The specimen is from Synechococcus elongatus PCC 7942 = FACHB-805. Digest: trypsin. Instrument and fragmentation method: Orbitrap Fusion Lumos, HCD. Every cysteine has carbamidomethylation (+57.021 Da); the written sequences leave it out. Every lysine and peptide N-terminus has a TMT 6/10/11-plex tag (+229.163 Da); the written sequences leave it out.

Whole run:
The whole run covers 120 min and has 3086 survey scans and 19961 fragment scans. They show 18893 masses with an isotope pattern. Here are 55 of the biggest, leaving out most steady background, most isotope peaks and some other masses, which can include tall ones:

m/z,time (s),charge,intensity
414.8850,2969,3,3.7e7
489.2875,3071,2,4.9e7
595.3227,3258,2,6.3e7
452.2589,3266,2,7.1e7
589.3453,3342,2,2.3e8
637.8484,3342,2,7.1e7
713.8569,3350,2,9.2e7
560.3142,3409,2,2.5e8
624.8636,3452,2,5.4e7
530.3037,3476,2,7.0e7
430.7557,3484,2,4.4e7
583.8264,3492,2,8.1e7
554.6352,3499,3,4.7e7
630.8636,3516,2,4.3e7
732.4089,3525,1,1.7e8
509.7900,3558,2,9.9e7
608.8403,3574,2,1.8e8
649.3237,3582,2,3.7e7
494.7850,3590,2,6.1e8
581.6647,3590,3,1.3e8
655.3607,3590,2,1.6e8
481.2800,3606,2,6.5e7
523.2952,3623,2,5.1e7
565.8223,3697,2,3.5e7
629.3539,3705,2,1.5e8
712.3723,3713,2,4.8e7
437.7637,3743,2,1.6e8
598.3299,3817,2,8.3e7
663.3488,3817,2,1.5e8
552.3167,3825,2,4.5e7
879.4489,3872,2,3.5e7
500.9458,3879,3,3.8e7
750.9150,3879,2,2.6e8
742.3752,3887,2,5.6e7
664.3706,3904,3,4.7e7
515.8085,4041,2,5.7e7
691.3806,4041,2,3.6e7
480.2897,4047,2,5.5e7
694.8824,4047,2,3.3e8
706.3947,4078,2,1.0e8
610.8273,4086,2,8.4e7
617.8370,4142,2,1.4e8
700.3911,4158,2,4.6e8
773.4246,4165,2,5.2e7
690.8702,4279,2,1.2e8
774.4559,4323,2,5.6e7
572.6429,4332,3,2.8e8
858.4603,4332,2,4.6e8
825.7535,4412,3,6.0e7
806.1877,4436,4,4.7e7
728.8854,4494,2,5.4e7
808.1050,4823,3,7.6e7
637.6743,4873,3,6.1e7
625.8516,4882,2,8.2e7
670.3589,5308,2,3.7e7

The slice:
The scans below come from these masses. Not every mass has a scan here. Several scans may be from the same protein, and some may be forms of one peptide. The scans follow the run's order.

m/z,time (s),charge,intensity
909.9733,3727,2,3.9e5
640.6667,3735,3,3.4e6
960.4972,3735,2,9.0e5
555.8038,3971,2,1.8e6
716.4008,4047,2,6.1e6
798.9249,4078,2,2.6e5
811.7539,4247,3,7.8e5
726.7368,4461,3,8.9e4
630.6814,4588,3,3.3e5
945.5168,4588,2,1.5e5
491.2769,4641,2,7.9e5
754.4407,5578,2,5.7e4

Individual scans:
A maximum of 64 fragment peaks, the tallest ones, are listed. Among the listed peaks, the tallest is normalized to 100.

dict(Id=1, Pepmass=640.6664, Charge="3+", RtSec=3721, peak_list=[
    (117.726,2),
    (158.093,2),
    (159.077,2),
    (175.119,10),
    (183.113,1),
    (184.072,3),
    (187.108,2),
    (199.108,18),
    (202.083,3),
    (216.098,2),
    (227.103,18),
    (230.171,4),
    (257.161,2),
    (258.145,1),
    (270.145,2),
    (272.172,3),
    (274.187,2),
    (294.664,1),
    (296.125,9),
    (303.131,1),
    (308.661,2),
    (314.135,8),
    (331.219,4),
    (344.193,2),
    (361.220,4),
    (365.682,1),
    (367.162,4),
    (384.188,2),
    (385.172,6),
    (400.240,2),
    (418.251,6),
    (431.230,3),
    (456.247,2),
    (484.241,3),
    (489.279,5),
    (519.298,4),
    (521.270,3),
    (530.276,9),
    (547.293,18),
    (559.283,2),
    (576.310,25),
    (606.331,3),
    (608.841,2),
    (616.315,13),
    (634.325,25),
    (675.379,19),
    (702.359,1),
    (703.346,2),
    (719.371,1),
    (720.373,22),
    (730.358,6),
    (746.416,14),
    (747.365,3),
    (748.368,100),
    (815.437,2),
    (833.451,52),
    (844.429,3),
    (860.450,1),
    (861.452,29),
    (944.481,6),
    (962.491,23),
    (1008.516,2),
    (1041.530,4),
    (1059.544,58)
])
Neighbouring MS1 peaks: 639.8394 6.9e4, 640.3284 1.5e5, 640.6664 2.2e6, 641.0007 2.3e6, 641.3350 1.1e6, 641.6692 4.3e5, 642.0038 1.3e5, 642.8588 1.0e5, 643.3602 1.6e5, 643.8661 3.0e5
Assigned peaks:
  175.119 y1
  274.187 y2
  361.220 y3
  489.279 y4
  576.310 y5
  675.379 y6
  746.416 y7
  833.451 y8
  962.491 y9
  1059.544 y10
  530.276 y10(2+)
  331.219 b1
  418.251 b2
  547.293 b3
  634.325 b4
  748.368 b5
  861.452 b6
  158.093 y1-17
  257.161 y2-17
  344.193 y3-17
  559.283 y5-17
  815.437 y8-18
  944.481 y9-18
  1041.530 y10-18
  521.270 y10-18(2+)
  400.240 b2-18
  616.315 b4-18
  730.358 b5-18
  844.429 b6-17
  519.298 a3
  606.331 a4
  720.373 a5
  159.077 internal-SA
  184.072 internal-SN-18
  187.108 internal-VS
  199.108 internal-PE-28
  202.083 internal-SN
  216.098 internal-SQ
  227.103 internal-PE
  258.145 internal-SAV
  296.125 internal-PES-18
  303.131 internal-SQS
  314.135 internal-PES
  385.172 internal-PESA
  484.241 internal-PESAV
  230.171 whole tag
Best match: TSESNLPESAVSQSVR [0.99]
From: Cyanobacterial aminoacyl-tRNA synthetase CAAD domain-containing protein (Synpcc7942_1832, Q31M57)

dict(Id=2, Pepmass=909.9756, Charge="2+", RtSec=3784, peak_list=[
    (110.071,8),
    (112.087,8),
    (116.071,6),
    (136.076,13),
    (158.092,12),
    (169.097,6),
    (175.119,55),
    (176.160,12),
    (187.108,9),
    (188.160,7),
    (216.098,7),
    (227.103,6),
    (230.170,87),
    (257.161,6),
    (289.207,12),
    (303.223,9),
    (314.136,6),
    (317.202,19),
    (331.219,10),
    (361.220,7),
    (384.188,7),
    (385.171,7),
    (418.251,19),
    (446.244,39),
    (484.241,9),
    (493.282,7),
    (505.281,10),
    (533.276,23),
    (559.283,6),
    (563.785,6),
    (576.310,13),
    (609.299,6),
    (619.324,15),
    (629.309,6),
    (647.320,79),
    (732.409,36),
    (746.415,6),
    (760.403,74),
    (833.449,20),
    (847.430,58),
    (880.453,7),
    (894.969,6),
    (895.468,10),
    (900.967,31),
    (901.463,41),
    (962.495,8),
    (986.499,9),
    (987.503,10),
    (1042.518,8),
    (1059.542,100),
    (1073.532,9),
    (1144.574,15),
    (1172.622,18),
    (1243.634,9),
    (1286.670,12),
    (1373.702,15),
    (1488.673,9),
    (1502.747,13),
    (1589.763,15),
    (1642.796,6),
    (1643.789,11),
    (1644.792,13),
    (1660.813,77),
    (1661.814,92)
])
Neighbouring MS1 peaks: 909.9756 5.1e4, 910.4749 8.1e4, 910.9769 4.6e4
Against scan 1, the neutral mass is about 101.04 Da lighter. The peaks in common include that scan's y1, y3, y5, y7, y8, y9 and y10. Shifted by that mass: scan 1's b2 to 317.202 (b1 here), b3 to 446.244 (b2 here), b4 to 533.276 (b3 here), b5 to 647.320 (b4 here), b6 to 760.403 (b5 here).
Assigned peaks:
  175.119 y1
  361.220 y3
  576.310 y5
  746.415 y7
  833.449 y8
  962.495 y9
  1059.542 y10
  1172.622 y11
  1286.670 y12
  1373.702 y13
  1502.747 y14
  317.202 b1
  446.244 b2
  533.276 b3
  647.320 b4
  760.403 b5
  986.499 b7
  1073.532 b8
  1144.574 b9
  1243.634 b10
  158.092 y1-17
  257.161 y2-17
  559.283 y5-17
  1042.518 y10-17
  629.309 b4-18
  289.207 a1
  418.251 a2
  505.281 a3
  619.324 a4
  732.409 a5
  900.967 precursor-18(2+)
  901.463 precursor-17(2+)
  169.097 internal-VS-18
  187.108 internal-VS
  216.098 internal-SQ
  227.103 internal-PE
  314.136 internal-PES
  385.171 internal-PESA
  484.241 internal-PESAV
  112.087 Imm-R-17
  230.170 whole tag
  987.503 b7 M+1
Best match: SESNLPESAVSQSVR [0.99]
From: Cyanobacterial aminoacyl-tRNA synthetase CAAD domain-containing protein (Synpcc7942_1832, Q31M57)

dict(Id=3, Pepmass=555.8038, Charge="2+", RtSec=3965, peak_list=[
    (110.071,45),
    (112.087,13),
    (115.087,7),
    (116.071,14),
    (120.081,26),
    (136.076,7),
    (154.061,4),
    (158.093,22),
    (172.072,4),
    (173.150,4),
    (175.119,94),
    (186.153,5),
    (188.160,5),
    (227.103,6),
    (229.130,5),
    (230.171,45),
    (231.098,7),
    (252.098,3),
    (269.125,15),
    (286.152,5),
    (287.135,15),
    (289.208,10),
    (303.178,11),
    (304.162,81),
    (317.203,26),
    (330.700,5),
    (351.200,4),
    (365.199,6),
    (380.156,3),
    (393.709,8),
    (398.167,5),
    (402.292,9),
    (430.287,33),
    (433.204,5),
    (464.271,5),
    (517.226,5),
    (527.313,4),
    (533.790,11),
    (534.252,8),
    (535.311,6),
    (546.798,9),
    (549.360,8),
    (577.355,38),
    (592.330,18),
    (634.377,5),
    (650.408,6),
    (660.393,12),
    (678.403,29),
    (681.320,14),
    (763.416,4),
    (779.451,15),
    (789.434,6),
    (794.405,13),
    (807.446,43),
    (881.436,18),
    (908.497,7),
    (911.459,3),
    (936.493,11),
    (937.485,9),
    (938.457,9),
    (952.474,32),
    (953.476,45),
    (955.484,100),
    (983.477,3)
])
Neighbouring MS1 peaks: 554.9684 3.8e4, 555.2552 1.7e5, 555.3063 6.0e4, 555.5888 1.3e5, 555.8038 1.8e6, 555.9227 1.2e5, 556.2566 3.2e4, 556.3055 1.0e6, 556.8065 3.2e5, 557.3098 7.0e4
Assigned peaks:
  175.119 y1
  304.162 y2
  433.204 y3
  534.252 y4
  681.320 y5
  794.405 y6
  317.203 b1
  430.287 b2
  577.355 b3
  678.403 b4
  807.446 b5
  936.493 b6
  158.093 y1-17
  286.152 y2-18
  287.135 y2-17
  517.226 y4-17
  660.393 b4-18
  789.434 b5-18
  289.208 a1
  402.292 a2
  549.360 a3
  650.408 a4
  779.451 a5
  908.497 a6
  546.798 precursor-18(2+)
  231.098 internal-TE
  112.087 Imm-R-17
  120.081 Imm-F
  230.171 whole tag
  937.485 b6 M+1
Best match: SLFTEER [0.99]
From: Bicarbonate transport system permease protein CmpB (cmpB, Q55106)

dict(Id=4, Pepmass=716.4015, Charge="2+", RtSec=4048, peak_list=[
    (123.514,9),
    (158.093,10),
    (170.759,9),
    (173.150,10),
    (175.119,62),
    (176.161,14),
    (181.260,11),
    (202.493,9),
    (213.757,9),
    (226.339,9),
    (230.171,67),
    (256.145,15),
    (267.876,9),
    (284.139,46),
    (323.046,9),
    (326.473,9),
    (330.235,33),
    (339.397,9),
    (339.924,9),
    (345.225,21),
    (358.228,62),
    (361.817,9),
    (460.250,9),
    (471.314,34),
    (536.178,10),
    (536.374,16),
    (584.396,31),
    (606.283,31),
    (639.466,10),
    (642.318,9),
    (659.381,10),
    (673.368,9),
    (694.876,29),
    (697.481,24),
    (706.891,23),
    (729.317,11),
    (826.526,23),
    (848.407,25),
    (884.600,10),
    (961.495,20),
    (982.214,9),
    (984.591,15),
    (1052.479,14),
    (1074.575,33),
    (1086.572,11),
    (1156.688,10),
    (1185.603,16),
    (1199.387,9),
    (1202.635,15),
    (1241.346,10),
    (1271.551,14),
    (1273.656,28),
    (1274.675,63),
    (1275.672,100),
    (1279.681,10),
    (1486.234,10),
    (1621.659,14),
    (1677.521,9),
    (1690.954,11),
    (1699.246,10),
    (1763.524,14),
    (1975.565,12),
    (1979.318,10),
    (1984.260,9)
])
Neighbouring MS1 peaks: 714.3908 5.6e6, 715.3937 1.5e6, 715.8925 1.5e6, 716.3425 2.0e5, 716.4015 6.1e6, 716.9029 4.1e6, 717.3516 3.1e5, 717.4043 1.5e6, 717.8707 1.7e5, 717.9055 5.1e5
Assigned peaks:
  175.119 y1
  606.283 y6
  848.407 y8
  961.495 y9
  1074.575 y10
  358.228 b1
  471.314 b2
  584.396 b3
  697.481 b4
  826.526 b5
  984.591 b7
  158.093 y1-17
  330.235 a1
  230.171 whole tag
Best match: QLLLETGGSER [0.99]
From: Uncharacterized protein SED0024 (SED0024, Q79PG5)

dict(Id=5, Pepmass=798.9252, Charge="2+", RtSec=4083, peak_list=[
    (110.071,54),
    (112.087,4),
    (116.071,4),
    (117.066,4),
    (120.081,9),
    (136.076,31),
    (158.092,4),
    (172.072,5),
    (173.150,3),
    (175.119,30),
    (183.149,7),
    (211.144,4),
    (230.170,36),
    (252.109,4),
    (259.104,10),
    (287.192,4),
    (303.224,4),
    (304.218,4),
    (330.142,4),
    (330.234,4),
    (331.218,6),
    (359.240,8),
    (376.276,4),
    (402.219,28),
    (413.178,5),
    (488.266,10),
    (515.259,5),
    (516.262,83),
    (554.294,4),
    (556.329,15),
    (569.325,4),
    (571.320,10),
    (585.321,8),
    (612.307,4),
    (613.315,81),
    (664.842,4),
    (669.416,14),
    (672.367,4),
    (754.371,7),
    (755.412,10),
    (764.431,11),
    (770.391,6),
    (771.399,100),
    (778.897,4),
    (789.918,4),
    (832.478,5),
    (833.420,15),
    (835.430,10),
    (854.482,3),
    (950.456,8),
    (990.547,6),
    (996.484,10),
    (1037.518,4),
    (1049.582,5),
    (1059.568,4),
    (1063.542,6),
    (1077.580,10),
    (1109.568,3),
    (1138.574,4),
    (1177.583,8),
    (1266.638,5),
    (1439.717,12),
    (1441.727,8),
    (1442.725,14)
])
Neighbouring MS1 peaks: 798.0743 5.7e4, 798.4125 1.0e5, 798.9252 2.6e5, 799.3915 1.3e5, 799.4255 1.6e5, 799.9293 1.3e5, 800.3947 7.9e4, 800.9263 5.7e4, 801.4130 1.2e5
Assigned peaks:
  175.119 y1
  359.240 y3
  764.431 y6
  1037.518 y9
  1138.574 y10
  1266.638 y11
  331.218 b1
  833.420 b6
  996.484 b7
  1109.568 b8
  158.092 y1-17
  303.224 a1
  789.918 precursor-18(2+)
  112.087 Imm-R-17
  136.076 Imm-Y
  230.170 whole tag
Best match: TQTSADYIEAIR [0.99]
From: Pyruvate kinase (Synpcc7942_0098, Q31S39)

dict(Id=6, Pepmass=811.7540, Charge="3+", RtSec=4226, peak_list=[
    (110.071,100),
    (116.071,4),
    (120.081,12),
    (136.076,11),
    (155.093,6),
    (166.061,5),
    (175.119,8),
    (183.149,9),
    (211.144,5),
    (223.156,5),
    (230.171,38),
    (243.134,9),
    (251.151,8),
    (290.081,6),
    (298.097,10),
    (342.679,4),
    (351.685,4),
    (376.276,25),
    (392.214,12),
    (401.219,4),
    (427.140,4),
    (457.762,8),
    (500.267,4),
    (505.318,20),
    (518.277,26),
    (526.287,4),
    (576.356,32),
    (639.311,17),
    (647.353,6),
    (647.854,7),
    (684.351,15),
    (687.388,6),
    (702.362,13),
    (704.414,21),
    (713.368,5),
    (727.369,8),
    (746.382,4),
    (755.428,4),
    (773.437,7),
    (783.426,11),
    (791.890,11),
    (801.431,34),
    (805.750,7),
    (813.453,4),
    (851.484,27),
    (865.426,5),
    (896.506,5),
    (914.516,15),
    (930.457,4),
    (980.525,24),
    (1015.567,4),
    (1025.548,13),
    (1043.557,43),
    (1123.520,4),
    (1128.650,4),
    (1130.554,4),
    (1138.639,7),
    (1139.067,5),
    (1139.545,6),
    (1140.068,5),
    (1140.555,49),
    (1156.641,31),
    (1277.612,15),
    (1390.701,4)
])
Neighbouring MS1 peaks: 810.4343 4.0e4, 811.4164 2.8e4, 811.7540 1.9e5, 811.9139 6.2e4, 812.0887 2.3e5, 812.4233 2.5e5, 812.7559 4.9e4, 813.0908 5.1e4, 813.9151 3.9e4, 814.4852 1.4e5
Assigned peaks: no ion series assigned
Best match: unidentified

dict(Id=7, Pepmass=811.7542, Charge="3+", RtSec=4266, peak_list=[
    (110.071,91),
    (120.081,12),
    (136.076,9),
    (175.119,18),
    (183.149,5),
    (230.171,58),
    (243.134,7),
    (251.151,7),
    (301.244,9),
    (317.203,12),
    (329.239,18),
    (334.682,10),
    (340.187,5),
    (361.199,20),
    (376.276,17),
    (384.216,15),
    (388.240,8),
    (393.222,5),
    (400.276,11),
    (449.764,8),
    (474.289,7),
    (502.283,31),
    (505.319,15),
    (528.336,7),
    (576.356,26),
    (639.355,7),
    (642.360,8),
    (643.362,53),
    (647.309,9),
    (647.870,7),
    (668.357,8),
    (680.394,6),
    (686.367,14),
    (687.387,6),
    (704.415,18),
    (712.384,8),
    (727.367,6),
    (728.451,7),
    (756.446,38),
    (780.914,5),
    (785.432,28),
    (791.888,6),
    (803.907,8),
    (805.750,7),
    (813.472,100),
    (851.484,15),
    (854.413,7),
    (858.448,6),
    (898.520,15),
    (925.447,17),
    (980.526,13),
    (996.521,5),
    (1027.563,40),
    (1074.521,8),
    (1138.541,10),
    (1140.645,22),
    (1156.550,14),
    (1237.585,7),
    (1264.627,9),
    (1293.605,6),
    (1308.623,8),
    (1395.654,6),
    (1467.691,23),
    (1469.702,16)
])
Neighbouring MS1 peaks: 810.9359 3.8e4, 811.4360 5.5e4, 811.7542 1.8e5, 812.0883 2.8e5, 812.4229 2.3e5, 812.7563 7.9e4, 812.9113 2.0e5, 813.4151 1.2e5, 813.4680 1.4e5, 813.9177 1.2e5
Assigned peaks:
  376.276 y1
  505.319 y2
  576.356 y3
  704.415 y4
  851.484 y5
  980.526 y6
  1293.605 y8
  647.309 y8(2+)
  317.203 b1
  502.283 b3
  686.367 b5
  785.432 b6
  898.520 b7
  1027.563 b8
  1140.645 b9
  727.367 b11(2+)
  791.888 b12(2+)
  687.387 y4-17
  668.357 b5-18
  474.289 a3
  805.750 precursor-18(3+)
  243.134 internal-LE
  110.071 Imm-H
  120.081 Imm-F
  230.171 whole tag
Best match: SGQPSVLELH(ox)CEFQAEK [0.40]
From: UPF0367 protein Synpcc7942_1638 (Synpcc7942_1638, Q31MQ1) (or a close relative), if the peptide is right

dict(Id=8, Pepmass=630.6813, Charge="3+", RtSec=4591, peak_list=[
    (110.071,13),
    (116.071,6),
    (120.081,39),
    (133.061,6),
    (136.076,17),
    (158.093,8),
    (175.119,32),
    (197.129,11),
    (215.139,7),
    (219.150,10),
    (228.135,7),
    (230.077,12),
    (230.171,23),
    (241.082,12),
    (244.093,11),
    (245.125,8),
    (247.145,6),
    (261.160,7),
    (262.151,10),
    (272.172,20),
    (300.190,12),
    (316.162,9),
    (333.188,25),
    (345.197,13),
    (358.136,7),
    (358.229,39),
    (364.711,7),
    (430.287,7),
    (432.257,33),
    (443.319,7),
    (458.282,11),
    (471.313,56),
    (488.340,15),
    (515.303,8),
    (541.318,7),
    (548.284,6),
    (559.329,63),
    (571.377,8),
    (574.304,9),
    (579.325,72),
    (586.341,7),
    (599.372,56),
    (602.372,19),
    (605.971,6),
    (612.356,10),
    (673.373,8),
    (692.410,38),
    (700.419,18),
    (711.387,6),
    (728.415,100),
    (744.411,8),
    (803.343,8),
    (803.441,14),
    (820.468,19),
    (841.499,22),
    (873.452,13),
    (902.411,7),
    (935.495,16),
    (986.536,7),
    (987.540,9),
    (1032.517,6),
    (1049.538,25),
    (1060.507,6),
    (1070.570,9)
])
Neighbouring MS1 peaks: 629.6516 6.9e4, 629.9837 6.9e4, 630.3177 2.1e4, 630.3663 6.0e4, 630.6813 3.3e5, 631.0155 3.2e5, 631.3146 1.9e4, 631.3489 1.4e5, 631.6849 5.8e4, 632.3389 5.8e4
Assigned peaks:
  175.119 y1
  262.151 y2
  333.188 y3
  432.257 y4
  579.325 y5
  692.410 y6
  820.468 y7
  935.495 y8
  1049.538 y9
  358.229 b1
  471.313 b2
  599.372 b3
  728.415 b4
  841.499 b5
  1070.570 b7
  158.093 y1-17
  245.125 y2-17
  316.162 y3-17
  803.441 y7-17
  1032.517 y9-17
  711.387 b4-17
  443.319 a2
  571.377 a3
  700.419 a4
  219.150 internal-FV-28
  228.135 internal-IN
  230.077 internal-ND
  244.093 internal-DQ
  247.145 internal-FV
  261.160 internal-LF
  358.136 internal-NDQ
  120.081 Imm-F
  230.171 whole tag
Best match: QLQEINDQLFVASR [0.99]
From: Chromosomal replication initiator protein DnaA (dnaA, Q31P89)

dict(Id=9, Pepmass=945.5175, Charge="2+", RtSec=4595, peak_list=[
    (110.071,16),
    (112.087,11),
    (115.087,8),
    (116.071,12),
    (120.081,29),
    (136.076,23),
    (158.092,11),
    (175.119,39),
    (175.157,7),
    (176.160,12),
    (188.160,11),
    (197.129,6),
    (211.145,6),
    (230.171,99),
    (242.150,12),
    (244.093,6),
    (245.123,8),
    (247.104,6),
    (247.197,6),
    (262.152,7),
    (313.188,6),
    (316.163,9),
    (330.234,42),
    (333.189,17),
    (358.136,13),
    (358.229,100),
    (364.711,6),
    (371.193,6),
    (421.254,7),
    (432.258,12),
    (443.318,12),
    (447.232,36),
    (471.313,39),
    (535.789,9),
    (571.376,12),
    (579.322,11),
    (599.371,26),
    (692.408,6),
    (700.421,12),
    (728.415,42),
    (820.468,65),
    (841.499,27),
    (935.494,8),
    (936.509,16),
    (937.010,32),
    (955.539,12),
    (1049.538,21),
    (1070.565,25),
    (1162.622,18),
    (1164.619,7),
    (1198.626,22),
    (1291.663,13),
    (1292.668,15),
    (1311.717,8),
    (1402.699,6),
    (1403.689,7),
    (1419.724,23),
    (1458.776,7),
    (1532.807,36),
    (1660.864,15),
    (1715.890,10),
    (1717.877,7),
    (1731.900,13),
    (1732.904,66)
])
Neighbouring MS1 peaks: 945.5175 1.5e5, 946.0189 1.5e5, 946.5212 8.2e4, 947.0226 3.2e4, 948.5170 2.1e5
Same neutral mass as scan 8, at another charge and at about the same time. Shared peaks include that scan's y2, y3, y4, y5, y6, y7, y8 and y9.
Assigned peaks:
  175.119 y1
  262.152 y2
  333.189 y3
  432.258 y4
  579.322 y5
  692.408 y6
  820.468 y7
  935.494 y8
  1049.538 y9
  1162.622 y10
  1291.663 y11
  1419.724 y12
  1532.807 y13
  358.229 b1
  471.313 b2
  599.371 b3
  728.415 b4
  841.499 b5
  955.539 b6
  1070.565 b7
  1198.626 b8
  1311.717 b9
  1458.776 b10
  158.092 y1-17
  245.123 y2-17
  316.163 y3-17
  1402.699 y12-17
  330.234 a1
  443.318 a2
  571.376 a3
  700.421 a4
  936.509 precursor-18(2+)
  937.010 precursor-17(2+)
  242.150 internal-LQ
  244.093 internal-DQ
  358.136 internal-NDQ
  371.193 internal-LQE
  112.087 Imm-R-17
  120.081 Imm-F
  230.171 whole tag
  1292.668 y11 M+1
  1403.689 y12-17 M+1
Best match: QLQEINDQLFVASR [0.99]
From: Chromosomal replication initiator protein DnaA (dnaA, Q31P89)

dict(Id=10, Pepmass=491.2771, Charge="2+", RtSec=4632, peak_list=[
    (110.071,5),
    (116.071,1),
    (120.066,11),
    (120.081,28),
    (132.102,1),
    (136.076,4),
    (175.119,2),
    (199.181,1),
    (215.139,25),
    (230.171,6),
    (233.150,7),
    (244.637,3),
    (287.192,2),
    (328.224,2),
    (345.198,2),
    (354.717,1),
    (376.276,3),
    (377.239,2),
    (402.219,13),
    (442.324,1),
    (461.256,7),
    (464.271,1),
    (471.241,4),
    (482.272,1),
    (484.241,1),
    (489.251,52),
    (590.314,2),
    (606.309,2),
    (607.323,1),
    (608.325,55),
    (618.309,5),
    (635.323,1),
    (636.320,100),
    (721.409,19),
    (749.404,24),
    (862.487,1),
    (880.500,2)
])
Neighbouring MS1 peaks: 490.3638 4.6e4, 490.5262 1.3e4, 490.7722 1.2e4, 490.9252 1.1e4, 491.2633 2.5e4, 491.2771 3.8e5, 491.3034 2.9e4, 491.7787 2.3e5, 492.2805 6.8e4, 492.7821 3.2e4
Assigned peaks:
  120.066 y1
  233.150 y2
  287.192 b1
  402.219 b2
  489.251 b3
  636.320 b4
  749.404 b5
  862.487 b6
  215.139 y2-18
  328.224 y3-18
  471.241 b3-18
  618.309 b4-18
  461.256 a3
  608.325 a4
  721.409 a5
  482.272 precursor-18(2+)
  120.081 Imm-F
  230.171 whole tag
Best match: GDSFILT [0.99]
From: Pyruvate kinase (Synpcc7942_0098, Q31S39)

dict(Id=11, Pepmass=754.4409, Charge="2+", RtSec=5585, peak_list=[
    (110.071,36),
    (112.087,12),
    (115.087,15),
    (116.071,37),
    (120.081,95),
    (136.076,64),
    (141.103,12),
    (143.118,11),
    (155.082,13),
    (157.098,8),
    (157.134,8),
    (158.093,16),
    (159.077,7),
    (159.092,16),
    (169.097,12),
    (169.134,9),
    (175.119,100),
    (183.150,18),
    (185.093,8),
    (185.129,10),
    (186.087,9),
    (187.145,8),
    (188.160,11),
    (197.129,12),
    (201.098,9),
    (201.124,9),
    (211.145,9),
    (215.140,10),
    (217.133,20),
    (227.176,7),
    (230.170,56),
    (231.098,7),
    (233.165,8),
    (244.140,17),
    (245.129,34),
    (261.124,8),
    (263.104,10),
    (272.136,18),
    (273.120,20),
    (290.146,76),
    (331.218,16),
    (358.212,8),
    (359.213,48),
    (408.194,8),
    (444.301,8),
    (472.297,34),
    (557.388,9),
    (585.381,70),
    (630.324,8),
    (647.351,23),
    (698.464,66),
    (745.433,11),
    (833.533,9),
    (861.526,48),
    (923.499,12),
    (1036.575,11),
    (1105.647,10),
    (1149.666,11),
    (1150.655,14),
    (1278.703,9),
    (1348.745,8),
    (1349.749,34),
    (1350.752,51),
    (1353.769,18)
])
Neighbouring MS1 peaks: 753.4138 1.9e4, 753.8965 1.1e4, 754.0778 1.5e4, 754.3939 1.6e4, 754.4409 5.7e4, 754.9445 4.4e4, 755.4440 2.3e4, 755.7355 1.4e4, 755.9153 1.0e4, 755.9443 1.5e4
Assigned peaks:
  175.119 y1
  290.146 y2
  647.351 y5
  923.499 y7
  1036.575 y8
  1149.666 y9
  359.213 b1
  472.297 b2
  585.381 b3
  698.464 b4
  861.526 b5
  1105.647 b7
  158.093 y1-17
  272.136 y2-18
  273.120 y2-17
  630.324 y5-17
  331.218 a1
  444.301 a2
  557.388 a3
  833.533 a5
  745.433 precursor-18(2+)
  217.133 internal-PF-28
  227.176 internal-LL
  245.129 internal-PF
  261.124 internal-YP
  358.212 internal-PFL
  408.194 internal-YPF
  112.087 Imm-R-17
  120.081 Imm-F
  136.076 Imm-Y
  230.170 whole tag
  1150.655 y9 M+1
Best match: ELLLYPFLDR [0.99]
From: Bicarbonate transport system permease protein CmpB (cmpB, Q55106)

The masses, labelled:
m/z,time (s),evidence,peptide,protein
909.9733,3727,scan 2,SESNLPESAVSQSVR,Cyanobacterial aminoacyl-tRNA synthetase CAAD domain-containing protein (Q31M57)
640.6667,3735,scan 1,TSESNLPESAVSQSVR,Cyanobacterial aminoacyl-tRNA synthetase CAAD domain-containing protein (Q31M57)
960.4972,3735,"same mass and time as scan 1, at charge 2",TSESNLPESAVSQSVR,Cyanobacterial aminoacyl-tRNA synthetase CAAD domain-containing protein (Q31M57)
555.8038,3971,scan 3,SLFTEER,cmpB
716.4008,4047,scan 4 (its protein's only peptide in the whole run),QLLLETGGSER,Uncharacterized protein SED0024 (Q79PG5) (rests on one peptide)
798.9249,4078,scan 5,TQTSADYIEAIR,Pyruvate kinase (Q31S39)
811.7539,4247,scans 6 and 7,SGQPSVLELH(ox)CEFQAEK (only a guess),"Synpcc7942_1638 (or a close relative), if the peptide is right"
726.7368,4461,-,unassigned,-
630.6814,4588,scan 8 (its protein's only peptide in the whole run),QLQEINDQLFVASR,dnaA (rests on one peptide)
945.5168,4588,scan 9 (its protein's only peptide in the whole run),QLQEINDQLFVASR,dnaA (rests on one peptide)
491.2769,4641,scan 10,GDSFILT,Pyruvate kinase (Q31S39)
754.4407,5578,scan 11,ELLLYPFLDR,cmpB

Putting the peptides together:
- Scans 1 and 2: 2 peptides of Cyanobacterial aminoacyl-tRNA synthetase CAAD domain-containing protein (Synpcc7942_1832, Q31M57). These scans cover residues 2-17 of its 149 residues.
- Scans 3 and 11: 2 peptides of Bicarbonate transport system permease protein CmpB (cmpB, Q55106). These scans cover residues 57-63 and 66-75 of its 278 residues.
- Scans 5 and 10: 2 peptides of Pyruvate kinase (Synpcc7942_0098, Q31S39). These scans cover residues 93-99 and 514-525 of its 594 residues.